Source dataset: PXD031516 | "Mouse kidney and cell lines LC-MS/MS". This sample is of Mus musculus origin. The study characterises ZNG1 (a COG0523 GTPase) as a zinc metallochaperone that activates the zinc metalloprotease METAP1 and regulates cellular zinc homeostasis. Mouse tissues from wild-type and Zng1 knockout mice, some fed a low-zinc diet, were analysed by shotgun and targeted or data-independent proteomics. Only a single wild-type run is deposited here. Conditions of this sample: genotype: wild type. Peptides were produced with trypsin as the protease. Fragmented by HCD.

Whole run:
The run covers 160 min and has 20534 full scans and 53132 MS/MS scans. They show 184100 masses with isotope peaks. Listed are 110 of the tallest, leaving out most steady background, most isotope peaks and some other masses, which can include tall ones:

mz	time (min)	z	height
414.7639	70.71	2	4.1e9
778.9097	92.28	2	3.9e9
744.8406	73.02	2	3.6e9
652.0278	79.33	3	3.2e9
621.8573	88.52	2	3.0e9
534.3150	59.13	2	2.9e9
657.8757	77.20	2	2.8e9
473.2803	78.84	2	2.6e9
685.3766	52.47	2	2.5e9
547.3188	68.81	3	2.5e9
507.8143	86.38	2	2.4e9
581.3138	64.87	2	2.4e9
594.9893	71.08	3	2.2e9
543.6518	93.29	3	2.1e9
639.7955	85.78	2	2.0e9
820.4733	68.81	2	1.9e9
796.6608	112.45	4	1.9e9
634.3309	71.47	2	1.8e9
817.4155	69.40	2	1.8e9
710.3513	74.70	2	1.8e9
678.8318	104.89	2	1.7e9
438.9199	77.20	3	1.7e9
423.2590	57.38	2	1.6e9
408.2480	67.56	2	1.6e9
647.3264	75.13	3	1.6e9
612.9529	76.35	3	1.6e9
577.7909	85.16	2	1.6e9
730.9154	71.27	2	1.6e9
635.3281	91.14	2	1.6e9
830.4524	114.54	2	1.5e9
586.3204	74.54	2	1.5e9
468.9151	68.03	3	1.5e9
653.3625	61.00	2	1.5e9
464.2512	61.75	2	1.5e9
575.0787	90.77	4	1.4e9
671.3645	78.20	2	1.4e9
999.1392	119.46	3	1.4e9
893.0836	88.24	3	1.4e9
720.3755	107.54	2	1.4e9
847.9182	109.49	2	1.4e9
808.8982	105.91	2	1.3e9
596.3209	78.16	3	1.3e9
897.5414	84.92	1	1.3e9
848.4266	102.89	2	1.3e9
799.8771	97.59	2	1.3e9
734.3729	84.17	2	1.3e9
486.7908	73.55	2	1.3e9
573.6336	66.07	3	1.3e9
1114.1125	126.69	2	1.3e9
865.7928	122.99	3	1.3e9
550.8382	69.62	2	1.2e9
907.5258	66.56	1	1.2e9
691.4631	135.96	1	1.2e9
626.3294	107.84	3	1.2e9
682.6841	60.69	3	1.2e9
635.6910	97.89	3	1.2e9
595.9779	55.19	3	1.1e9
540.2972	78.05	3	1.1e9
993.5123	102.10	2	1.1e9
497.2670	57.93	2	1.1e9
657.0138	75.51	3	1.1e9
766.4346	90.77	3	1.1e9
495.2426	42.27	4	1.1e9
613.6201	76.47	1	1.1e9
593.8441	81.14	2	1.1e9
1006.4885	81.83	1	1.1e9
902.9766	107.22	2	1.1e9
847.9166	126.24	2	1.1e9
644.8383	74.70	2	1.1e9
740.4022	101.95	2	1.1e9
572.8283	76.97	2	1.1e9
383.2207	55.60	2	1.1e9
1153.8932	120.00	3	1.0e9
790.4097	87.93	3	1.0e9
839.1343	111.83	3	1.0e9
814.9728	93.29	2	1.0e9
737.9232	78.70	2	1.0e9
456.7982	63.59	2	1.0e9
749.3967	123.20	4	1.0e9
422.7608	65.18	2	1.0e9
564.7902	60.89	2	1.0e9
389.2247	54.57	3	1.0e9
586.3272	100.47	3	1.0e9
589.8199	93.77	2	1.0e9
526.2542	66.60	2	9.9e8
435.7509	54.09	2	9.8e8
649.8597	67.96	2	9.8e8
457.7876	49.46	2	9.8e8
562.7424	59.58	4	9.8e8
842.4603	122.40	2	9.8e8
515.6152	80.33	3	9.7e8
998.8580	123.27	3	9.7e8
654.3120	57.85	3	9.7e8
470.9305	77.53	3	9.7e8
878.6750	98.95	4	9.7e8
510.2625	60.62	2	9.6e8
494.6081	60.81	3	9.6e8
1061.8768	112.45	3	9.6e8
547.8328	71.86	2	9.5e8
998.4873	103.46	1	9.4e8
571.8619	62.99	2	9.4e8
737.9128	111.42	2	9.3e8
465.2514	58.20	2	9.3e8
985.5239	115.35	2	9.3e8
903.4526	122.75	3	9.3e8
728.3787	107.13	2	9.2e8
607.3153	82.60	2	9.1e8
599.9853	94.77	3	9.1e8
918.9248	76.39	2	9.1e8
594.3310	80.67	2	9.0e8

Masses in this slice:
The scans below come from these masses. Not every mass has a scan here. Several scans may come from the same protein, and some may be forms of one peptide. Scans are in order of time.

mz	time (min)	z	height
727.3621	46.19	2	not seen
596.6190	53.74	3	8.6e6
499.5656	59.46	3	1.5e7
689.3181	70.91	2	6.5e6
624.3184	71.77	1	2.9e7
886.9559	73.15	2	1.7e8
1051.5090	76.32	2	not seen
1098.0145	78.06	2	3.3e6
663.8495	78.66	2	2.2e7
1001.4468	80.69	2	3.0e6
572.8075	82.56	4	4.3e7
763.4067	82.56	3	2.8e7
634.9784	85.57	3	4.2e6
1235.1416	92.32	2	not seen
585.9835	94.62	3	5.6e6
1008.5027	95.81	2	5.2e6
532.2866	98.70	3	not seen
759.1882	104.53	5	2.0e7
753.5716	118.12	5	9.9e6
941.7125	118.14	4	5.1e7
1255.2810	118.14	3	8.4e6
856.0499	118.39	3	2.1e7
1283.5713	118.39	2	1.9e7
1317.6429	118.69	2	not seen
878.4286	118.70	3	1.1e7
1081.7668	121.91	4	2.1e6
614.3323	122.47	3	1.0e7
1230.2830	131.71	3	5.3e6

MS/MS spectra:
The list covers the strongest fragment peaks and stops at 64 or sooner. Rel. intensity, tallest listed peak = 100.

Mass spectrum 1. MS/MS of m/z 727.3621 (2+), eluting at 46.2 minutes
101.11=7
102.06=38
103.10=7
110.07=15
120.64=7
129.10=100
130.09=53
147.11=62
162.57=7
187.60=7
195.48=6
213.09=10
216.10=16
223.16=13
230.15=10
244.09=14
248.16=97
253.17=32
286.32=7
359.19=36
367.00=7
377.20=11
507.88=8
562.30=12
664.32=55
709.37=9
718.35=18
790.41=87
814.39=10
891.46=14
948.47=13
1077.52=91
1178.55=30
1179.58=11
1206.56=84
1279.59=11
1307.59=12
Interpretation: LRYEIDTGEETK - 0.99
Source protein: Heat shock 70 kDa protein 14 (Hspa14, Q99M31)
Fragment ions: y1-H2O = 129.10 | y2 = 248.16 | b9 = 1077.52 | b6 = 790.41 | b10 = 1206.56 | y1 = 147.11 | y6 = 664.32 | y1-NH3 = 130.09 | imm. E = 102.06 | y3-H2O = 359.19 | b2-NH3 = 253.17 | precursor-H2O^2 = 718.35 | b7 = 891.46 | b8 = 948.47 | b4 = 562.30 | y3 = 377.20 | y2-H2O = 230.15 | imm. K = 101.11

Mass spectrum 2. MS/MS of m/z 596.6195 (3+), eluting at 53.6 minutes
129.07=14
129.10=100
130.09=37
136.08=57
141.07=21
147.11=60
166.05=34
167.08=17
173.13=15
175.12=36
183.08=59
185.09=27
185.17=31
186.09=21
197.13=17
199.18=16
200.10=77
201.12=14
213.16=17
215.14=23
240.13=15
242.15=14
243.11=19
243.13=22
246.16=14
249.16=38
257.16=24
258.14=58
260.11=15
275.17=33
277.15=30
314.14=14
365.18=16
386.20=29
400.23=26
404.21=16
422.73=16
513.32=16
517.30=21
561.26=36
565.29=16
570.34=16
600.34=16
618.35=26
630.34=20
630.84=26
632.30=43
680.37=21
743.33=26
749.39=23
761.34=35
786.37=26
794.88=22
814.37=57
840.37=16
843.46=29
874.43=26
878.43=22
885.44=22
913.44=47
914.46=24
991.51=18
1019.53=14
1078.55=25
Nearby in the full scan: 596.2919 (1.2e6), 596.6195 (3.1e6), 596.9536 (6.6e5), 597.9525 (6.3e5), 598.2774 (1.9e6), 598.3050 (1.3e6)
Interpretation: AQMQNHSLEMTLEQK - 0.99
Source protein: Transforming acidic coiled-coil-containing protein 3 (Tacc3, Q9JJ11)
Fragment ions: y1-H2O = 129.10 | b2 = 200.10 | y1 = 147.11 | b2-NH3 = 183.08 | y2-NH3 = 258.14 | y1-NH3 = 130.09 | y2 = 275.17 | y3-H2O = 386.20 | y5 = 618.35 | y13-NH3^2 = 786.37 | y9 = 1078.55 | y2-H2O = 257.16 | y6 = 749.39 | y13^2 = 794.88 | y7 = 878.43 | y4 = 517.30 | y8 = 991.51 | y5-H2O = 600.34

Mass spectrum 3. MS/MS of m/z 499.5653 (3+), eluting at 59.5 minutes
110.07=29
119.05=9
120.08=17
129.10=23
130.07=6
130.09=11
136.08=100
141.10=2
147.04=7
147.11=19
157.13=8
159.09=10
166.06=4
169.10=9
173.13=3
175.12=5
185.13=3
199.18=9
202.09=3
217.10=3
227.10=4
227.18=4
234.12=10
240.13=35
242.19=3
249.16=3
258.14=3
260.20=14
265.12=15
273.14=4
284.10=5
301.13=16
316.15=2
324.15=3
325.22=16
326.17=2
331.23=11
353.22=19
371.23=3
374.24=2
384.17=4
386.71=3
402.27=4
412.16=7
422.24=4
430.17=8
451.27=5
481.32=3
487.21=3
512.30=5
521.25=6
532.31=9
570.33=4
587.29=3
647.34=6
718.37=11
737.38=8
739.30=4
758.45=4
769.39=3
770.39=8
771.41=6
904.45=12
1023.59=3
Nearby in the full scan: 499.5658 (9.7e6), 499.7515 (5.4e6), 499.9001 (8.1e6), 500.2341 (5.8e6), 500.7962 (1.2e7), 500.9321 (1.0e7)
Interpretation: YEYHWADGTNIK - 0.99
Source protein: MOB kinase activator 1A (Mob1a, Q921Y0) (or a close relative)
Fragment ions: imm. Y = 136.08 | imm. H = 110.07 | y1-H2O = 129.10 | y1 = 147.11 | internal YH = 301.13 | a2 = 265.12 | y2 = 260.20 | y8 = 904.45 | y1-NH3 = 130.09 | y7 = 718.37 | imm. W = 159.09 | y5 = 532.31 | internal EYH = 430.17 | internal EYH-H2O = 412.16 | y6 = 647.34 | y2-H2O = 242.19 | internal YHW = 487.21 | internal HW = 324.15 | y5-NH3^2 = 258.14 | y3 = 374.24

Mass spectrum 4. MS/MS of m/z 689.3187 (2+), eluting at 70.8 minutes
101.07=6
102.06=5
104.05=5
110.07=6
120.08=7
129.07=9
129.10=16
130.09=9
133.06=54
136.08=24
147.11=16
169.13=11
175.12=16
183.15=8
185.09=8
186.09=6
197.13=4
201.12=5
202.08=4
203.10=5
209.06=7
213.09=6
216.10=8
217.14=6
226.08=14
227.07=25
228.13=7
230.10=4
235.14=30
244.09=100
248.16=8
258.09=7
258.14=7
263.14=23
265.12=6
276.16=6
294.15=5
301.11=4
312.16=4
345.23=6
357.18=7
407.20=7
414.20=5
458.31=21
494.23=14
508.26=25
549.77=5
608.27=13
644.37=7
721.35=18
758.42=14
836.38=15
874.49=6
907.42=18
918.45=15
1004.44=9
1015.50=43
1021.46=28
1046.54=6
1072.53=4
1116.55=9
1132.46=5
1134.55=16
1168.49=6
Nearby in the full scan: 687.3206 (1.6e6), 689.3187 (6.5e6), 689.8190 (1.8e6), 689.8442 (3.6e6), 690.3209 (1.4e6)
Interpretation: DQLNADLNSMEK - 0.99
Source protein: Transforming acidic coiled-coil-containing protein 3 (Tacc3, Q9JJ11)
Fragment ions: b2 = 244.09 | y9 = 1021.46 | b2-NH3 = 227.07 | y6 = 721.35 | y8 = 907.42 | y1 = 147.11 | y10 = 1134.55 | y1-H2O = 129.10 | y7 = 836.38 | y4 = 494.23 | b2-H2O = 226.08 | y5 = 608.27 | y1-NH3 = 130.09 | y9-NH3 = 1004.44 | a2 = 216.10 | y2-H2O = 258.14 | internal LN = 228.13 | y3 = 407.20 | b3 = 357.18 | imm. Q = 101.07 | y2 = 276.16 | internal NA = 186.09 | imm. M = 104.05 | internal LNAD = 414.20 | imm. E = 102.06 | internal NAD = 301.11 | internal NS = 202.08

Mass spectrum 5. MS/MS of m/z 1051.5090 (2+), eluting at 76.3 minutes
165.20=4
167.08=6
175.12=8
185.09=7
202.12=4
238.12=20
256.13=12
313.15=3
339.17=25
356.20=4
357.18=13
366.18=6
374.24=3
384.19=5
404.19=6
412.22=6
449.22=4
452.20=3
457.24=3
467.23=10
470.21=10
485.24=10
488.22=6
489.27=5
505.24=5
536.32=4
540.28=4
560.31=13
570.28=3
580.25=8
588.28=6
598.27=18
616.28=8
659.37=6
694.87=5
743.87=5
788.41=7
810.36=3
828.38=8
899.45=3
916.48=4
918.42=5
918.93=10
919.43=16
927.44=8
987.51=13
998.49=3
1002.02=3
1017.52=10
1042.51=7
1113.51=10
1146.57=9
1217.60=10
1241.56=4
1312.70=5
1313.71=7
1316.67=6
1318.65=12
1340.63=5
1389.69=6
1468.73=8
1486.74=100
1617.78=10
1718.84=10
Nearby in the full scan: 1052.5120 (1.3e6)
Interpretation: GAPSATMPATAETQEVADQVK - 0.99
Source protein: Cystatin-B (Cstb, Q62426)
Fragment ions: y14 = 1486.74 | internal QEV-H2O = 339.17 | internal APS-H2O = 238.12 | b7-H2O = 598.27 | internal QEV = 357.18 | y5 = 560.31 | internal APS = 256.13 | y12 = 1318.65 | y16 = 1718.84 | b6-H2O = 467.23 | y15 = 1617.78 | y11 = 1217.60 | b6 = 485.24 | y9 = 1017.52 | y10 = 1146.57 | y14-H2O = 1468.73 | b7 = 616.28 | internal PS = 185.09 | y7 = 788.41 | precursor-H2O^2 = 1042.51 | a7 = 588.28 | y6 = 659.37 | b5-H2O = 366.18 | internal PSATM = 488.22 | internal PS-H2O = 167.08 | y13 = 1389.69 | y14^2 = 743.87 | b5 = 384.19 | y4 = 489.27 | a5 = 356.20 | y8 = 916.48 | a6 = 457.24 | b4 = 313.15 | y8-NH3 = 899.45 | y3 = 374.24

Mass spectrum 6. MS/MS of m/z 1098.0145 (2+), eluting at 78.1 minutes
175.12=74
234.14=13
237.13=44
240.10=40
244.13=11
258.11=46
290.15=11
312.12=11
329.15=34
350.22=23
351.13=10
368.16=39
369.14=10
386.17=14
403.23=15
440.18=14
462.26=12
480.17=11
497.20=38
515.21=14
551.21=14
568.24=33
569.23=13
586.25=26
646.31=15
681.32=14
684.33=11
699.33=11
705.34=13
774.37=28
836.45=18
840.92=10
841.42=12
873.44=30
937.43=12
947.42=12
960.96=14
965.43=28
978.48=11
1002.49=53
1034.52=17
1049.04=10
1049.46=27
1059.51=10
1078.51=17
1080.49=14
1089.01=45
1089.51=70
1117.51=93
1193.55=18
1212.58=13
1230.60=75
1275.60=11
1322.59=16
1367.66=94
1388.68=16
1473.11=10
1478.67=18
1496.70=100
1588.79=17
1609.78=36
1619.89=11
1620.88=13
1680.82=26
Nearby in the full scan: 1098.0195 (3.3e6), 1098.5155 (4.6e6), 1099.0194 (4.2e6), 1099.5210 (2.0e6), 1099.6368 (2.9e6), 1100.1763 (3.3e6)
Interpretation: EQQEAIEHIDEVQNEIDR - 0.99
Source protein: Protein SET (Set, Q9EQU5)
Fragment ions: y12 = 1496.70 | y11 = 1367.66 | y9 = 1117.51 | y10 = 1230.60 | y1 = 175.12 | precursor-NH3^2 = 1089.51 | y8 = 1002.49 | b2 = 258.11 | precursor-H2O^2 = 1089.01 | b2-H2O = 240.10 | b3-H2O = 368.16 | b4-H2O = 497.20 | y13 = 1609.78 | internal QEA = 329.15 | b5-H2O = 568.24 | y7 = 873.44 | b8 = 965.43 | y6 = 774.37 | y14 = 1680.82 | b5 = 586.25 | b10 = 1193.55 | b9 = 1078.51 | b11 = 1322.59 | y5 = 646.31 | y3 = 403.23 | b3 = 386.17 | b4 = 515.21 | b6-H2O = 681.32 | y16-NH3^2 = 960.96 | y10-H2O = 1212.58 | y14^2+i = 841.42 | a8 = 937.43 | b8-H2O = 947.42 | y11^2 = 684.33 | b6 = 699.33 | y2 = 290.15 | y14^2 = 840.92 | b3-NH3 = 369.14

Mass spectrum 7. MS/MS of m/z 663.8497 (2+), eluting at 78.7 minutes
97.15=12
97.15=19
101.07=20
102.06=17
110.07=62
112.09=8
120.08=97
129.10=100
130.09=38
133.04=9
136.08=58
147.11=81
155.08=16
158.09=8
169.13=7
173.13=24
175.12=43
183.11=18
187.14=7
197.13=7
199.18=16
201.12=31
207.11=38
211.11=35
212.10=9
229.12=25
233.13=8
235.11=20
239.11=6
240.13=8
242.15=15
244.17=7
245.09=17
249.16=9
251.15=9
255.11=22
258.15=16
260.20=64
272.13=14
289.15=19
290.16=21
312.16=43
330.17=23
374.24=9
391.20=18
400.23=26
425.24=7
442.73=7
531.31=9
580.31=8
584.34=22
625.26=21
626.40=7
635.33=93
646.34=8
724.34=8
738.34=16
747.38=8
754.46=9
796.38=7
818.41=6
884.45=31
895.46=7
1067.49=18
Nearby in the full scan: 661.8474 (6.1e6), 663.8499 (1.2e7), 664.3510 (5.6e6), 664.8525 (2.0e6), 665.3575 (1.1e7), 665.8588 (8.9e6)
Interpretation: (+42.01)-SVTLHTDVGDIK - 0.99
Source protein: Peptidyl-prolyl cis-trans isomerase-like 3 (Ppil3, Q9D6L8)
Fragment ions: y1-H2O = 129.10 | y1 = 147.11 | y2 = 260.20 | imm. H = 110.07 | b3-H2O = 312.16 | y1-NH3 = 130.09 | b2-H2O = 211.11 | y8 = 884.45 | a2 = 201.12 | b2 = 229.12 | b3 = 330.17 | b10 = 1067.49 | a1 = 102.06 | y5 = 531.31 | y6 = 646.34 | b5 = 580.31 | y7 = 747.38 | y8^2 = 442.73 | b7 = 796.38 | b4-H2O = 425.24 | b8 = 895.46

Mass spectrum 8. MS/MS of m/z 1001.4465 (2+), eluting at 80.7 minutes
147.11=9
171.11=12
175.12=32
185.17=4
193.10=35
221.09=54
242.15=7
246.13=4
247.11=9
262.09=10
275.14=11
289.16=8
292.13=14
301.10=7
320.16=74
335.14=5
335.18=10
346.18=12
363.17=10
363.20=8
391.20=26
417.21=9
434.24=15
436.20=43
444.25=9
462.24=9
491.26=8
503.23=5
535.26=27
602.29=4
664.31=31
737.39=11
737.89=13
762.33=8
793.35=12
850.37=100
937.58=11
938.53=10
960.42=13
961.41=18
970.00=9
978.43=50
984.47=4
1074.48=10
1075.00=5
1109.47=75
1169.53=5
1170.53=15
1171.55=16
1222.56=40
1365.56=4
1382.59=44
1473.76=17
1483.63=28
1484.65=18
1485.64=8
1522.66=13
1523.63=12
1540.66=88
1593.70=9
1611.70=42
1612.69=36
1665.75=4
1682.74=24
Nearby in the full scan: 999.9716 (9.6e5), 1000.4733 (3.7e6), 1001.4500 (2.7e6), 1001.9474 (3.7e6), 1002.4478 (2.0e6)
Interpretation: GYVAAGTC(+57.02)LMQGEEVTC(+57.02)R - 0.99
Source protein: Cleavage and polyadenylation specificity factor subunit 1 (Cpsf1, Q9EPU4)
Fragment ions: y7 = 850.37 | y13 = 1540.66 | y9 = 1109.47 | b3 = 320.16 | b2 = 221.09 | y8 = 978.43 | y11 = 1382.59 | y3 = 436.20 | y14 = 1611.70 | y10 = 1222.56 | a2 = 193.10 | y1 = 175.12 | y5 = 664.31 | y12 = 1483.63 | y4 = 535.26 | b4 = 391.20 | y15 = 1682.74 | y8-NH3 = 961.41 | a5 = 434.24 | y8-H2O = 960.42 | y13-H2O = 1522.66 | y13-NH3 = 1523.63 | y6 = 793.35 | internal VA = 171.11 | internal TC(+57.02) = 262.09 | b5 = 462.24 | b8-H2O = 762.33 | a4 = 363.20 | internal VAA = 242.15 | b7-H2O = 602.29 | y11-NH3 = 1365.56

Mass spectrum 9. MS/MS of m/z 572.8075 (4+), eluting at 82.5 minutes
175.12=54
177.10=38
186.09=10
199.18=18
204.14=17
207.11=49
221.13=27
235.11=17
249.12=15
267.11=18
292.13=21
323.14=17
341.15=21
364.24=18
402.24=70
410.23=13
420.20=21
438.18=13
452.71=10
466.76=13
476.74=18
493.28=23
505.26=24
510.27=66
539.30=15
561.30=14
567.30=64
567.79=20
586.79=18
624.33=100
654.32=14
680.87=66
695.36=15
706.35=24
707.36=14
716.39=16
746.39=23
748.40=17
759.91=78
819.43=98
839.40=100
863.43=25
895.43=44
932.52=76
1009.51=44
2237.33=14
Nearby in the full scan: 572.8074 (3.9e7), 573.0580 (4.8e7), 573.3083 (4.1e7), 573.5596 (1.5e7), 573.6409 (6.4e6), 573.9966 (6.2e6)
Interpretation: LIHEPSAALLAYGIGQDHPTGK - 0.99
Source protein: Heat shock 70 kDa protein 14 (Hspa14, Q99M31)
Fragment ions: y8 = 839.40 | b8 = 819.43 | b9 = 932.52 | y4 = 402.24 | internal AY-CO = 207.11 | y10 = 1009.51 | y10^2 = 505.26 | b4 = 493.28 | internal AYG = 292.13 | y8^2 = 420.20 | internal HE = 267.11 | y9^2 = 476.74 | y11^2 = 586.79 | a2 = 199.18 | b3 = 364.24 | b7 = 748.40 | y2 = 204.14 | internal AY = 235.11 | y5 = 539.30 | y6 = 654.32 | b9^2 = 466.76 | b8^2 = 410.23

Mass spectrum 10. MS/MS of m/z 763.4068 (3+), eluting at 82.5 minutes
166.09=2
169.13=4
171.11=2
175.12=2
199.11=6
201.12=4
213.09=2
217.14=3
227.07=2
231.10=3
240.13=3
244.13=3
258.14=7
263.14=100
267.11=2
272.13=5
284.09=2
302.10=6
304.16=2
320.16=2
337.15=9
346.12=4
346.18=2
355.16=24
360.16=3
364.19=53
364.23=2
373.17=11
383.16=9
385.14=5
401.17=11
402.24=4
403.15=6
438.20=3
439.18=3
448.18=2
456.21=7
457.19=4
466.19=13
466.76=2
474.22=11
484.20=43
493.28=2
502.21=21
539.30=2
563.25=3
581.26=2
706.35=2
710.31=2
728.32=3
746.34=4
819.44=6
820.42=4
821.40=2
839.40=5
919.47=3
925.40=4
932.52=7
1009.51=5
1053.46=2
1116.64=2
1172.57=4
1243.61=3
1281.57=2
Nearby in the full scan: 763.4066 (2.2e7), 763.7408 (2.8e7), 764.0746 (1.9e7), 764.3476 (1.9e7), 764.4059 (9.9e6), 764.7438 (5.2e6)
The same neutral mass as scan 9, in a different charge state and at about the same time. The peaks in common include scan 9's b4, b8, b9, b9^2, y4, y5, y8 and y10.
Interpretation: LIHEPSAALLAYGIGQDHPTGK - 0.90
Source protein: Heat shock 70 kDa protein 14 (Hspa14, Q99M31)
Fragment ions: b9 = 932.52 | b8 = 819.44 | y8 = 839.40 | y10 = 1009.51 | y4 = 402.24 | y11 = 1172.57 | y12 = 1243.61 | b3 = 364.23 | b4 = 493.28 | y5 = 539.30 | y8-H2O = 821.40 | b9^2 = 466.76 | b11 = 1116.64

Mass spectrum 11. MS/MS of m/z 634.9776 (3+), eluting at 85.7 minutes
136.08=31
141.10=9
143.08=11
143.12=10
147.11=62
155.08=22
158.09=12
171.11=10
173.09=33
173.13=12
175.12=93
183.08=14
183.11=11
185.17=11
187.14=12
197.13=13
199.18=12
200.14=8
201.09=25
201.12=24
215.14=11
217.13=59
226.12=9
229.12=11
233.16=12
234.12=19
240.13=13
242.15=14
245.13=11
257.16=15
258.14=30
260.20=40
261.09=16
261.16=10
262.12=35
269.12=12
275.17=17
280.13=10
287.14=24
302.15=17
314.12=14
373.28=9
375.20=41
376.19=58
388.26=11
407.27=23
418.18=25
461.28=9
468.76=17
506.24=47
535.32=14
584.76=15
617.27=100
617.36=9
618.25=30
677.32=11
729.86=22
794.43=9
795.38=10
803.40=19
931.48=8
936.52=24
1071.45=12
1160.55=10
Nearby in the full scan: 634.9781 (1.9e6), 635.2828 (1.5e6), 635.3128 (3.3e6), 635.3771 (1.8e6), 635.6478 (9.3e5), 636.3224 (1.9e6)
Interpretation: EAPFGLQNDHC(+57.02)VFLQK - 0.99
Source protein: Transforming acidic coiled-coil-containing protein 3 (Tacc3, Q9JJ11)
Fragment ions: y1 = 147.11 | a2 = 173.09 | y2-NH3 = 258.14 | b2 = 201.09 | y12^2 = 729.86 | y13^2 = 803.40 | y2 = 275.17 | internal PFG = 302.15 | y2-H2O = 257.16 | y4 = 535.32 | b2-H2O = 183.08 | y3 = 388.26 | y9 = 1160.55 | b3-H2O = 280.13 | y6 = 794.43 | y5-NH3 = 617.36 | y7 = 931.48

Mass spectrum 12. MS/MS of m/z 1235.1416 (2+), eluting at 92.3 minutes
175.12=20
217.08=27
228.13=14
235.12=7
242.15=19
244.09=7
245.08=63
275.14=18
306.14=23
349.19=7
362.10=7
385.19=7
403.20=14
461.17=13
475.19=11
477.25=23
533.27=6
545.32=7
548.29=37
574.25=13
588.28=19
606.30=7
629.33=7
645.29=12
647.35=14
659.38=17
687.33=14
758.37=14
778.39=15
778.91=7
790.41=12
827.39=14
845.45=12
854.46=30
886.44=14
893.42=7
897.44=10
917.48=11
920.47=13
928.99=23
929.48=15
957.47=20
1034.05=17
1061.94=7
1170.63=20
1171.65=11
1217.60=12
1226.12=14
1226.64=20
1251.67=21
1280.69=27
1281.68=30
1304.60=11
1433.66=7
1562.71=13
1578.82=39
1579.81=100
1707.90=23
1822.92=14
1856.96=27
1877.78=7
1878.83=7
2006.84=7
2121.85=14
Interpretation: (+27.99)-VFQPLPHENKPLTLSSYQTNK - 0.30 / other - 0.70
Source protein: Cystatin-B (Cstb, Q62426), if the peptide is right
Fragment ions: y16 = 1856.96 | y16^2 = 928.99 | y11 = 1251.67 | precursor-NH3^2 = 1226.64 | b2 = 275.14 | y18^2 = 1034.05 | b3 = 403.20 | y7 = 827.39 | y16-NH3^2 = 920.47 | b3-H2O = 385.19

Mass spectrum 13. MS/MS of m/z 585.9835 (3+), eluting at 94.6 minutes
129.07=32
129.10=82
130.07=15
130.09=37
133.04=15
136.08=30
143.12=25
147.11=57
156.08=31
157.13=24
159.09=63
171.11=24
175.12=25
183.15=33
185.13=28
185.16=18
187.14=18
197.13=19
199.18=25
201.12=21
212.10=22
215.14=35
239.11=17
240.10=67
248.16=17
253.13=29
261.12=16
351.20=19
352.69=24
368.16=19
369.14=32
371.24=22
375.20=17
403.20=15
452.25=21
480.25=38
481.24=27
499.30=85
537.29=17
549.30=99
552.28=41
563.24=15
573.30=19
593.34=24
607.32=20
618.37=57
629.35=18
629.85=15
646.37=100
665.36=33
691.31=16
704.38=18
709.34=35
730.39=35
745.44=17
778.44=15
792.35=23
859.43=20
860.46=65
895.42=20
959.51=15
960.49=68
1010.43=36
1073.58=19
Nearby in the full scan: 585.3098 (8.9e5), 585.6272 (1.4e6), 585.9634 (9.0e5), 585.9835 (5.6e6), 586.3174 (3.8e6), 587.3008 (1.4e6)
Interpretation: QQEIALITEHLMTTK - 0.99
Source protein: Telomere-associated protein RIF1 (Rif1, Q6PR54)
Fragment ions: y1-H2O = 129.10 | y8 = 960.49 | b2-NH3 = 240.10 | y1 = 147.11 | b5-H2O = 552.28 | y4 = 480.25 | y1-NH3 = 130.09 | y6 = 730.39 | b6-H2O = 665.36 | b3-NH3 = 369.14 | b4-H2O = 481.24 | y5 = 593.34 | y7 = 859.43 | b3-H2O = 368.16 | y9 = 1073.58 | b10-H2O^2 = 573.30 | b12^2 = 704.38 | y11^2 = 629.35 | b2-H2O = 239.11 | y2 = 248.16 | y9^2 = 537.29 | b11-H2O^2 = 629.85 | b7-H2O = 778.44

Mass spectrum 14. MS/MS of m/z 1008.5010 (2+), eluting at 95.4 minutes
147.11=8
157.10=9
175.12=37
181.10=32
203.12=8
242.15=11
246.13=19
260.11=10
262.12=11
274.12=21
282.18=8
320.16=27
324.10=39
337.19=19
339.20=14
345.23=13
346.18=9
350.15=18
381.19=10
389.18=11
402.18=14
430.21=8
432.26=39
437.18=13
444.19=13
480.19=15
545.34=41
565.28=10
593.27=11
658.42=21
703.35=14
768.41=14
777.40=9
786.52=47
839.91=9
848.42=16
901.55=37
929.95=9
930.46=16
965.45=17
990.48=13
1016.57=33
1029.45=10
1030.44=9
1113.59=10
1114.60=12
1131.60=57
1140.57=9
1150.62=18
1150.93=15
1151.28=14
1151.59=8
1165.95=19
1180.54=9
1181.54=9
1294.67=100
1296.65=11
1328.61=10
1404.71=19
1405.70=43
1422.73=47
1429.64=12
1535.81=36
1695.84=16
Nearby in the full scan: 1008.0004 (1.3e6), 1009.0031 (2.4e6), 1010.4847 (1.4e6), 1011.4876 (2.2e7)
Interpretation: GVYC(+57.02)LQYDDDKIISGLR isolated at M+1 - 0.99
Source protein: F-box/WD repeat-containing protein 11 (Fbxw11, Q5SRY7)
Fragment ions: y11 = 1294.67 | y10 = 1131.60 | y7 = 786.52 | y12 = 1422.73 | y12-NH3 = 1405.70 | y5 = 545.34 | y4 = 432.26 | internal YC(+57.02) = 324.10 | y1 = 175.12 | y8 = 901.55 | y13 = 1535.81 | y9 = 1016.57 | b3 = 320.16 | internal C(+57.02)L = 274.12 | y6 = 658.42 | internal C(+57.02)L-CO = 246.13 | y12-H2O = 1404.71 | y14^2 = 848.42 | y14 = 1695.84 | b4 = 480.19 | y12-NH3^2 = 703.35 | y13^2 = 768.41 | internal YC(+57.02)L = 437.18 | y3 = 345.23 | y10-H2O+i = 1114.60 | b5 = 593.27 | internal LQ = 242.15 | y10-H2O = 1113.59 | y14-NH3^2 = 839.91 | y15^2 = 929.95 | b2 = 157.10

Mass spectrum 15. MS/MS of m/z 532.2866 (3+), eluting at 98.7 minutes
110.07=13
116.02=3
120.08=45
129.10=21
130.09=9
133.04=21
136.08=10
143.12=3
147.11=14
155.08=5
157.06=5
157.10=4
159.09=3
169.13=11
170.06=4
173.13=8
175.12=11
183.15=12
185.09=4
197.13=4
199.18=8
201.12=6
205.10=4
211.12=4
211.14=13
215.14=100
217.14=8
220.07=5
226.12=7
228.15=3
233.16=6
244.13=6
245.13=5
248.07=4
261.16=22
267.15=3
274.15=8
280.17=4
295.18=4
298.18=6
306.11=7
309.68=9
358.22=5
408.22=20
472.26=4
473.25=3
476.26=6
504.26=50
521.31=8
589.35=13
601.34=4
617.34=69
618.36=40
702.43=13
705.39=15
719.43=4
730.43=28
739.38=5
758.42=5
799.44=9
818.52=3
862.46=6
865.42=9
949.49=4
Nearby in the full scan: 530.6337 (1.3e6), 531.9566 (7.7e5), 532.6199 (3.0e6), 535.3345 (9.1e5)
Interpretation: ARFELLC(+57.02)SPLFNK - 0.99
Source protein: Heat shock 70 kDa protein 14 (Hspa14, Q99M31)
Fragment ions: b5 = 617.34 | b4 = 504.26 | imm. F = 120.08 | y5 = 618.36 | b6 = 730.43 | y2 = 261.16 | y1-H2O = 129.10 | imm. C(cam) = 133.04 | y3 = 408.22 | y6 = 705.39 | y1 = 147.11 | a6 = 702.43 | internal PL = 211.14 | a5 = 589.35 | internal PL-CO = 183.15 | y7 = 865.42 | y5^2 = 309.68 | y1-NH3 = 130.09 | y4 = 521.31 | a4 = 476.26 | y2-NH3 = 244.13 | internal SPL = 298.18 | internal C(+57.02)S-CO = 220.07 | internal SP-CO = 157.10 | b2-NH3 = 211.12 | internal C(+57.02)S = 248.07 | internal SP = 185.09 | y5-NH3 = 601.34 | internal SPL-H2O = 280.17 | internal PLFN = 472.26 | b2 = 228.15

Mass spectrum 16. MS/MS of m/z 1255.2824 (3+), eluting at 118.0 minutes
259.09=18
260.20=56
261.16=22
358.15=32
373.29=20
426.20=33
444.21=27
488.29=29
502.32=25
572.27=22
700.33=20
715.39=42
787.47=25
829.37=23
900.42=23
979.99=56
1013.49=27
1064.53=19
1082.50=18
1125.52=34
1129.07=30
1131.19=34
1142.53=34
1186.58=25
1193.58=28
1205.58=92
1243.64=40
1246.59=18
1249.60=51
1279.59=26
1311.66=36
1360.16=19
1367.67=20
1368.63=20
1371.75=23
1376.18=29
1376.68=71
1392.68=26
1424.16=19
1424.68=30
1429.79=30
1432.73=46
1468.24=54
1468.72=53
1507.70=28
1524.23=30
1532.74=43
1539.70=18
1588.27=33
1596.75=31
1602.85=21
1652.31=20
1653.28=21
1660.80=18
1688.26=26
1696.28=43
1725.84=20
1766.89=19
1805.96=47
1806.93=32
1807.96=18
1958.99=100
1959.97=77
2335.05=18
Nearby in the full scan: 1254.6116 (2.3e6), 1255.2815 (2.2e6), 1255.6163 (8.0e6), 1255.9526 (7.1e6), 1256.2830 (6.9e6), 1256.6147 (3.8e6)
Interpretation: GEKEQQEAIEHIDEVQNEIDRLNEQASEEILK - 0.99
Source protein: Protein SET (Set, Q9EQU5)
Fragment ions: y23^2+i = 1376.68 | y2 = 260.20 | y25^2 = 1468.24 | precursor-NH3^3 = 1249.60 | y24^2 = 1432.73 | y26^2 = 1532.74 | b29^2 = 1696.28 | y12^2 = 715.39 | y22^2 = 1311.66 | b10-NH3 = 1125.52 | b10 = 1142.53 | y27-NH3^2 = 1588.27 | b4-H2O = 426.20 | y12 = 1429.79 | y26-NH3^2 = 1524.23 | y19^2 = 1129.07 | y23^2 = 1376.18 | b13 = 1507.70 | b9 = 1013.49 | b4 = 444.21 | b12 = 1392.68 | b11 = 1279.59 | y20^2 = 1186.58 | y4 = 502.32 | b8 = 900.42 | b7 = 829.37 | b5 = 572.27 | y3 = 373.29 | b6 = 700.33 | y23-NH3^2 = 1367.67 | y28-NH3^2 = 1652.31 | b24^2 = 1424.16 | y18^2 = 1064.53 | internal EE = 259.09 | b20 = 2335.05 | y28^2 = 1660.80

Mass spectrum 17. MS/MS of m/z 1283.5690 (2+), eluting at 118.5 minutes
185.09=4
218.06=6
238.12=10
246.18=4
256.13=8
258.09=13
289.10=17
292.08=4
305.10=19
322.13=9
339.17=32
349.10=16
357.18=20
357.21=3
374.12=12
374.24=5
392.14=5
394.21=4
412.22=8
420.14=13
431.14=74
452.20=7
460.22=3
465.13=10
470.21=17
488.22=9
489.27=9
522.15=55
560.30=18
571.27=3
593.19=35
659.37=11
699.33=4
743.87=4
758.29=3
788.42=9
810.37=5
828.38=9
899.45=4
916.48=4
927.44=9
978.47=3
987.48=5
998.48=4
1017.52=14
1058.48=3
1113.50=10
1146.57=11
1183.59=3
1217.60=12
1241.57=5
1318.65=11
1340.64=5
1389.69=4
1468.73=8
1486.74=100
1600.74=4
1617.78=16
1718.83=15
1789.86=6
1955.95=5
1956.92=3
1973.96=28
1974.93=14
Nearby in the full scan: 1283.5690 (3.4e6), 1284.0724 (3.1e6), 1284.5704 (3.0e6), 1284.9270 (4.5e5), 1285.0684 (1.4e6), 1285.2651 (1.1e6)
Relative to scan 5, this peptide measures about 464.12 Da heavier. The peaks in common include that scan's y10, y11, y12, y13, y14, y14^2, y15 and y16.
Interpretation: (+42.01)-MMC(+57.02)GAPSATMPATAETQEVADQVK - 0.99
Source protein: Cystatin-B (Cstb, Q62426)
Fragment ions: y14 = 1486.74 | b4 = 522.15 | b5 = 593.19 | internal QEV-H2O = 339.17 | y19 = 1973.96 | internal QEV = 357.18 | b2 = 305.10 | y5 = 560.30 | internal C(+57.02)GA = 289.10 | y15 = 1617.78 | internal MC(+57.02)G = 349.10 | y16 = 1718.83 | y9 = 1017.52 | internal MC(+57.02)GA = 420.14 | y11 = 1217.60 | y6 = 659.37 | y12 = 1318.65 | y10 = 1146.57 | b3 = 465.13 | internal APS-H2O = 238.12 | internal PSATM = 488.22 | y4 = 489.27 | y7 = 788.42 | internal APS = 256.13 | y14-H2O = 1468.73 | internal C(+57.02)G = 218.06 | y17 = 1789.86 | y3 = 374.24 | y19-H2O = 1955.95 | y19^2 = 987.48 | y8-NH3 = 899.45 | y8 = 916.48 | internal MC(+57.02) = 292.08 | y14^2 = 743.87 | y13 = 1389.69 | internal PS = 185.09 | y2 = 246.18 | y19-NH3 = 1956.92 | y3-NH3 = 357.21 | y19-H2O^2 = 978.47 | internal PATAET = 571.27

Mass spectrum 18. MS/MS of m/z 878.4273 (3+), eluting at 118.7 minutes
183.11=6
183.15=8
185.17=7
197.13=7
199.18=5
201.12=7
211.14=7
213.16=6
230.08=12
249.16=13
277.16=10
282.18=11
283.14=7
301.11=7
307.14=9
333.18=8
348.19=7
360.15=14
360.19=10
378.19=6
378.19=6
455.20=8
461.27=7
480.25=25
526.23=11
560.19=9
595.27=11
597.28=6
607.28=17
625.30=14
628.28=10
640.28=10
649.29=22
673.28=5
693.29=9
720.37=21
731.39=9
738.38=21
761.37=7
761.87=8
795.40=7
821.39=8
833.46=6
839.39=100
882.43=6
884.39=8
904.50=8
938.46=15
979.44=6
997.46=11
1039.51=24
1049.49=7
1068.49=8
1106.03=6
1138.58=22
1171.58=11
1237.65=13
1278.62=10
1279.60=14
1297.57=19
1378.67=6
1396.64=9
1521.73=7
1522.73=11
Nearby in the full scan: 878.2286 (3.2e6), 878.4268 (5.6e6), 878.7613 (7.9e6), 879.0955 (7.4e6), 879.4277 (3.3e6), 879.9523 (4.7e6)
Interpretation: ETAHSVLGSDANDVVVTVPFDFGEK - 0.99
Source protein: Heat shock 70 kDa protein 14 (Hspa14, Q99M31)
Fragment ions: y7 = 839.39 | y4 = 480.25 | y9 = 1039.51 | y10 = 1138.58 | b13^2 = 649.29 | b7-H2O = 720.37 | b7 = 738.38 | b13 = 1297.57 | b6-H2O = 607.28 | y8 = 938.46 | b6 = 625.30 | internal PFD = 360.15 | y11 = 1237.65 | internal ND = 230.08 | b10 = 997.46 | y5 = 595.27 | b5 = 526.23 | b13-H2O^2 = 640.28 | internal PFDFGE = 693.29 | b14 = 1396.64 | b11 = 1068.49 | y7-H2O = 821.39 | y3 = 333.18 | internal VT = 201.12 | internal DAN = 301.11 | internal VL-CO = 185.17 | b8 = 795.40 | internal VP = 197.13 | internal VT-H2O = 183.11 | b10-H2O = 979.44 | internal VL = 213.16 | b9 = 882.43

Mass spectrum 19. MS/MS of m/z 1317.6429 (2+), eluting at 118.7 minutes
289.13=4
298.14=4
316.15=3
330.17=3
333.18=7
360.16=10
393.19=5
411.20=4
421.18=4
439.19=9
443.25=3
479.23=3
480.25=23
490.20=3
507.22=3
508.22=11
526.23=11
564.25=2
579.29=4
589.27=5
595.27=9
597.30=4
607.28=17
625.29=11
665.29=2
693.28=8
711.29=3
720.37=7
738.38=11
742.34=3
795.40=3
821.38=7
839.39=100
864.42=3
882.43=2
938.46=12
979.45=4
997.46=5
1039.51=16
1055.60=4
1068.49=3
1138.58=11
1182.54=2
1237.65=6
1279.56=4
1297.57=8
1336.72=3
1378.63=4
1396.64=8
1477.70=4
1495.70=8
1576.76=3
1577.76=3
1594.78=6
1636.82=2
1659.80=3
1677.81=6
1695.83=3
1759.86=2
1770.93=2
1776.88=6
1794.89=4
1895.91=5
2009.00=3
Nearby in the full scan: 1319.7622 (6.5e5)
Interpretation: ETAHSVLGSDANDVVVTVPFDFGEK isolated at M+1 - 0.99
Source protein: Heat shock 70 kDa protein 14 (Hspa14, Q99M31)
Fragment ions: y7 = 839.39 | y4 = 480.25 | b6-H2O = 607.28 | y9 = 1039.51 | y8 = 938.46 | b6 = 625.29 | b5 = 526.23 | b7 = 738.38 | y10 = 1138.58 | b5-H2O = 508.22 | internal PFD = 360.16 | y5 = 595.27 | b4 = 439.19 | internal PFDFGE = 693.28 | b14 = 1396.64 | b15 = 1495.70 | b13 = 1297.57 | y3 = 333.18 | b7-H2O = 720.37 | y7-H2O = 821.38 | b16 = 1594.78 | y11 = 1237.65 | b17-H2O = 1677.81 | b18-H2O = 1776.88 | b10 = 997.46 | y18 = 1895.91 | b4-H2O = 421.18 | b15-H2O = 1477.70 | b14-H2O = 1378.63 | b13-H2O = 1279.56 | a6 = 597.30 | b18 = 1794.89 | a4 = 411.20 | b10-H2O = 979.45 | y3-NH3 = 316.15 | y19 = 2009.00 | b8 = 795.40 | b16-H2O+i = 1577.76 | internal PFDF = 507.22 | b11 = 1068.49 | y12 = 1336.72 | b16-H2O = 1576.76 | b9-H2O = 864.42 | y6 = 742.34 | b17 = 1695.83 | y15 = 1636.82 | internal PFDFG = 564.25 | b12 = 1182.54 | b9 = 882.43

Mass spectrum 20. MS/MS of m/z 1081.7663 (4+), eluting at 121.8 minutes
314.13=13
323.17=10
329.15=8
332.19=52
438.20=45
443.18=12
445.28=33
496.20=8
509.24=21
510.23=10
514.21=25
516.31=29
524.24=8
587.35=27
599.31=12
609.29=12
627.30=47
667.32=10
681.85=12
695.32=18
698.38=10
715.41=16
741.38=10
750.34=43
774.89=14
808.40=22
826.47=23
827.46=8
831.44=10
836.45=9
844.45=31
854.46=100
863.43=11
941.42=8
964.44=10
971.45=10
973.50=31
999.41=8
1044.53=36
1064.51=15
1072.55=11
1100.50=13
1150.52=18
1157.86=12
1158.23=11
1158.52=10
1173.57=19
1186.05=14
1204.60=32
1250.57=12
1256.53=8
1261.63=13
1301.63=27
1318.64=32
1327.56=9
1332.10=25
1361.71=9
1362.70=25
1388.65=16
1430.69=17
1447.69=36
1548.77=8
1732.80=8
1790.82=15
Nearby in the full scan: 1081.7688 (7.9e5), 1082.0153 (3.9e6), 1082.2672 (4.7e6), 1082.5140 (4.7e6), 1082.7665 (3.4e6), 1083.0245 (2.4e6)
Interpretation: KVPDTEALPPQDAWLYEAGDSLHSC(+57.02)LEGAEAEEQAALGQK - 0.99
Source protein: Lysine-rich nucleolar protein 1 (Knop1, Q9Z2Q2)
Fragment ions: b8 = 854.46 | y3 = 332.19 | internal PDTEAL = 627.30 | internal PPQD = 438.20 | y10 = 1044.53 | b26^2 = 1447.69 | y4 = 445.28 | y8 = 844.45 | y9 = 973.50 | y5 = 516.31 | y6 = 587.35 | y13 = 1301.63 | b13 = 1362.70 | y25^2 = 1332.10 | a8 = 826.47 | internal PPQDA = 509.24 | y11 = 1173.57 | internal PPQDAW = 695.32 | y22^2 = 1150.52 | y14 = 1430.69 | y26^2 = 1388.65 | y7 = 715.41 | y17 = 1790.82 | y20^2 = 1064.51 | y23^2 = 1186.05 | b14^2 = 774.89 | internal PDT = 314.13 | internal PDTE = 443.18 | y24^2 = 1250.57 | b13^2 = 681.85 | y18^2 = 964.44 | b7 = 741.38 | internal PPQ = 323.17 | y7-NH3 = 698.38 | b15^2 = 831.44 | b8-H2O = 836.45 | b14 = 1548.77 | internal EQA = 329.15

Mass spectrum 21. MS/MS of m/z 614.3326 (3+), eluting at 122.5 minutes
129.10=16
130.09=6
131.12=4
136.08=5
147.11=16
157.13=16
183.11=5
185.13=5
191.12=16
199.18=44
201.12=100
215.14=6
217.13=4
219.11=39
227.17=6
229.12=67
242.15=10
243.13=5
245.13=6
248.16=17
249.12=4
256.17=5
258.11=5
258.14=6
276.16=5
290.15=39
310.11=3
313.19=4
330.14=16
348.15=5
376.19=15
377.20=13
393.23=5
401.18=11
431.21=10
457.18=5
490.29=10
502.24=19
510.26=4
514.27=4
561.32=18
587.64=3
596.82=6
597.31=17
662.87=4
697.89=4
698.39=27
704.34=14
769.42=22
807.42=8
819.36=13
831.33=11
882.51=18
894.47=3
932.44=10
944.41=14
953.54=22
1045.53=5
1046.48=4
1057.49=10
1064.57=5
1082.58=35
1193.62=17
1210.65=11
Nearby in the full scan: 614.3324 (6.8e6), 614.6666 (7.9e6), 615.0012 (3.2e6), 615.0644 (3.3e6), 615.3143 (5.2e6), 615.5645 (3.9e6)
Interpretation: VEFAALQEALAHALTEK - 0.99
Source protein: Nuclear mitotic apparatus protein 1 (Numa1, E9Q7G0)
Fragment ions: a2 = 201.12 | b2 = 229.12 | internal FA = 219.11 | internal FAA = 290.15 | y10 = 1082.58 | y6 = 698.39 | y7 = 769.42 | y9 = 953.54 | y8 = 882.51 | y5 = 561.32 | y11-NH3^2 = 597.31 | y11-NH3 = 1193.62 | y1-H2O = 129.10 | internal FA-CO = 191.12 | internal EFA-H2O = 330.14 | internal AL-CO = 157.13 | y1 = 147.11 | b3 = 376.19 | y3 = 377.20 | y11 = 1210.65 | internal LQ = 242.15 | y4 = 490.29 | y1-NH3 = 130.09 | y2-H2O = 258.14 | y11-H2O^2 = 596.82 | internal LT = 215.14 | internal ALAH = 393.23 | internal QE = 258.11 | internal AAL = 256.17 | internal EFA = 348.15 | y2 = 276.16 | internal AL = 185.13 | y10-H2O = 1064.57 | y13^2 = 697.89 | internal ALQ = 313.19
Another precursor seems to contribute: LLFGHSTEGDILELIDGHFDTK/4 at m/z 615.06, with b2 = 227.17 | y2 = 248.16 | y4 = 510.26 | y6 = 704.34 | y7 = 819.36 | y9 = 1045.53 | b10 = 1057.49

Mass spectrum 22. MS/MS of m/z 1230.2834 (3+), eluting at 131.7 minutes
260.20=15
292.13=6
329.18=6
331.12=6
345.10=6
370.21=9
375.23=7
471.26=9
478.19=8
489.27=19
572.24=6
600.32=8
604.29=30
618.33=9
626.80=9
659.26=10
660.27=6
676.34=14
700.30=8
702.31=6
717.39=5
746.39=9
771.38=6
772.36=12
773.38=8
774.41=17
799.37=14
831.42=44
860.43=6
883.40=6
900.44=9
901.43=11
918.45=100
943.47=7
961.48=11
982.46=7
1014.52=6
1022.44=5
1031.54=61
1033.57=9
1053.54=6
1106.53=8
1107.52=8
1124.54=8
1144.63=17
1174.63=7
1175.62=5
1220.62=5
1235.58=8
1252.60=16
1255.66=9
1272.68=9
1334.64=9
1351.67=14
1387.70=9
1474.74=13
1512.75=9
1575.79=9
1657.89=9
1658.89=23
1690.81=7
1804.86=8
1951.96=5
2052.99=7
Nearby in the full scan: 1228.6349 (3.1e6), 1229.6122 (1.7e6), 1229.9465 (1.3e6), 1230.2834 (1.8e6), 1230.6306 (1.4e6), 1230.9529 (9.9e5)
Interpretation: AAVQTFQNTYQVLAVTFNDTSDQIISGGIDNDIK isolated at M+2 - 0.99
Source protein: U5 small nuclear ribonucleoprotein 40 kDa protein (Snrnp40, Q6PE01)
Fragment ions: y9 = 918.45 | y10 = 1031.54 | y8 = 831.42 | y5 = 604.29 | y4 = 489.27 | y11 = 1144.63 | y7 = 774.41 | b11 = 1252.60 | y2 = 260.20 | b12 = 1351.67 | y14 = 1474.74 | b9 = 961.48 | y9-NH3 = 901.43 | y15 = 1575.79 | y12-NH3 = 1255.66 | y13 = 1387.70 | b6 = 618.33 | b7 = 746.39 | b4 = 370.21 | b5 = 471.26 | y12 = 1272.68 | y9-H2O = 900.44 | b12-NH3 = 1334.64 | b6-H2O = 600.32 | b10 = 1124.54 | y17 = 1804.86 | b11-NH3 = 1235.58 | b10-H2O = 1106.53 | internal TFND = 478.19 | b10-NH3 = 1107.52 | b9-H2O = 943.47 | y3 = 375.23 | y16 = 1690.81 | y19 = 2052.99 | internal VQT = 329.18 | internal DND = 345.10 | b8 = 860.43 | y10-NH3 = 1014.52 | internal NDT = 331.12 | internal YQ = 292.13 | y18 = 1951.96

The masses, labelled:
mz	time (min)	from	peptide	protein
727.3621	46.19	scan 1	LRYEIDTGEETK	Hspa14
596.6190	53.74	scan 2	AQMQNHSLEMTLEQK	Tacc3
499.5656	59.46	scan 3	YEYHWADGTNIK	Mob1a (or a close relative)
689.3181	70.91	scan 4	DQLNADLNSMEK	Tacc3
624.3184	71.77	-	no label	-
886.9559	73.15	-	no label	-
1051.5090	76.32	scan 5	GAPSATMPATAETQEVADQVK	Cstb
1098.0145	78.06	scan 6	EQQEAIEHIDEVQNEIDR	Set
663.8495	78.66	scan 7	(+42.01)-SVTLHTDVGDIK	Ppil3
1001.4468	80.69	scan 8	GYVAAGTC(+57.02)LMQGEEVTC(+57.02)R	Cpsf1
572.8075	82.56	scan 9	LIHEPSAALLAYGIGQDHPTGK	Hspa14
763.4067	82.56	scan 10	LIHEPSAALLAYGIGQDHPTGK	Hspa14
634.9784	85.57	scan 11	EAPFGLQNDHC(+57.02)VFLQK	Tacc3
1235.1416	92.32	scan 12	(+27.99)-VFQPLPHENKPLTLSSYQTNK (only a guess)	Cstb, if the peptide is right
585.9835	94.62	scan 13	QQEIALITEHLMTTK	Rif1
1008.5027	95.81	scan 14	GVYC(+57.02)LQYDDDKIISGLR isolated at M+1	Fbxw11
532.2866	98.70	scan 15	ARFELLC(+57.02)SPLFNK	Hspa14
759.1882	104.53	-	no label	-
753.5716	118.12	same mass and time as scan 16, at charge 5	GEKEQQEAIEHIDEVQNEIDRLNEQASEEILK	Set
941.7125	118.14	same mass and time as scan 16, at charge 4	GEKEQQEAIEHIDEVQNEIDRLNEQASEEILK	Set
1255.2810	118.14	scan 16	GEKEQQEAIEHIDEVQNEIDRLNEQASEEILK	Set
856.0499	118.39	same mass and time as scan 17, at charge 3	(+42.01)-MMC(+57.02)GAPSATMPATAETQEVADQVK	Cstb
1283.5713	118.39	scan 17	(+42.01)-MMC(+57.02)GAPSATMPATAETQEVADQVK	Cstb
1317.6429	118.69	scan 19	ETAHSVLGSDANDVVVTVPFDFGEK isolated at M+1	Hspa14
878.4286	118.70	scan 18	ETAHSVLGSDANDVVVTVPFDFGEK	Hspa14
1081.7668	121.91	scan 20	KVPDTEALPPQDAWLYEAGDSLHSC(+57.02)LEGAEAEEQAALGQK	Knop1
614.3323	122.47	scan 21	VEFAALQEALAHALTEK	Numa1
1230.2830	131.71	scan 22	AAVQTFQNTYQVLAVTFNDTSDQIISGGIDNDIK isolated at M+2	Snrnp40

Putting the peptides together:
- Scans 1, 9, 10, 15, 18 and 19: 4 peptides of Heat shock 70 kDa protein 14 (Hspa14, Q99M31). These scans cover residues 98-109, 126-150, 169-190 and 298-310 of its 509 residues.
- Scans 2, 4 and 11: 3 peptides of Transforming acidic coiled-coil-containing protein 3 (Tacc3, Q9JJ11). These scans cover residues 79-94, 502-513 and 596-610 of its 631 residues.
- Scans 5 and 17: 2 peptides of Cystatin-B (Cstb, Q62426). These scans cover residues 1-24 of its 98 residues. Scan 12 may belong here too.
- Scans 6 and 16: 2 peptides of Protein SET (Set, Q9EQU5). These scans cover residues 36-67 of its 289 residues.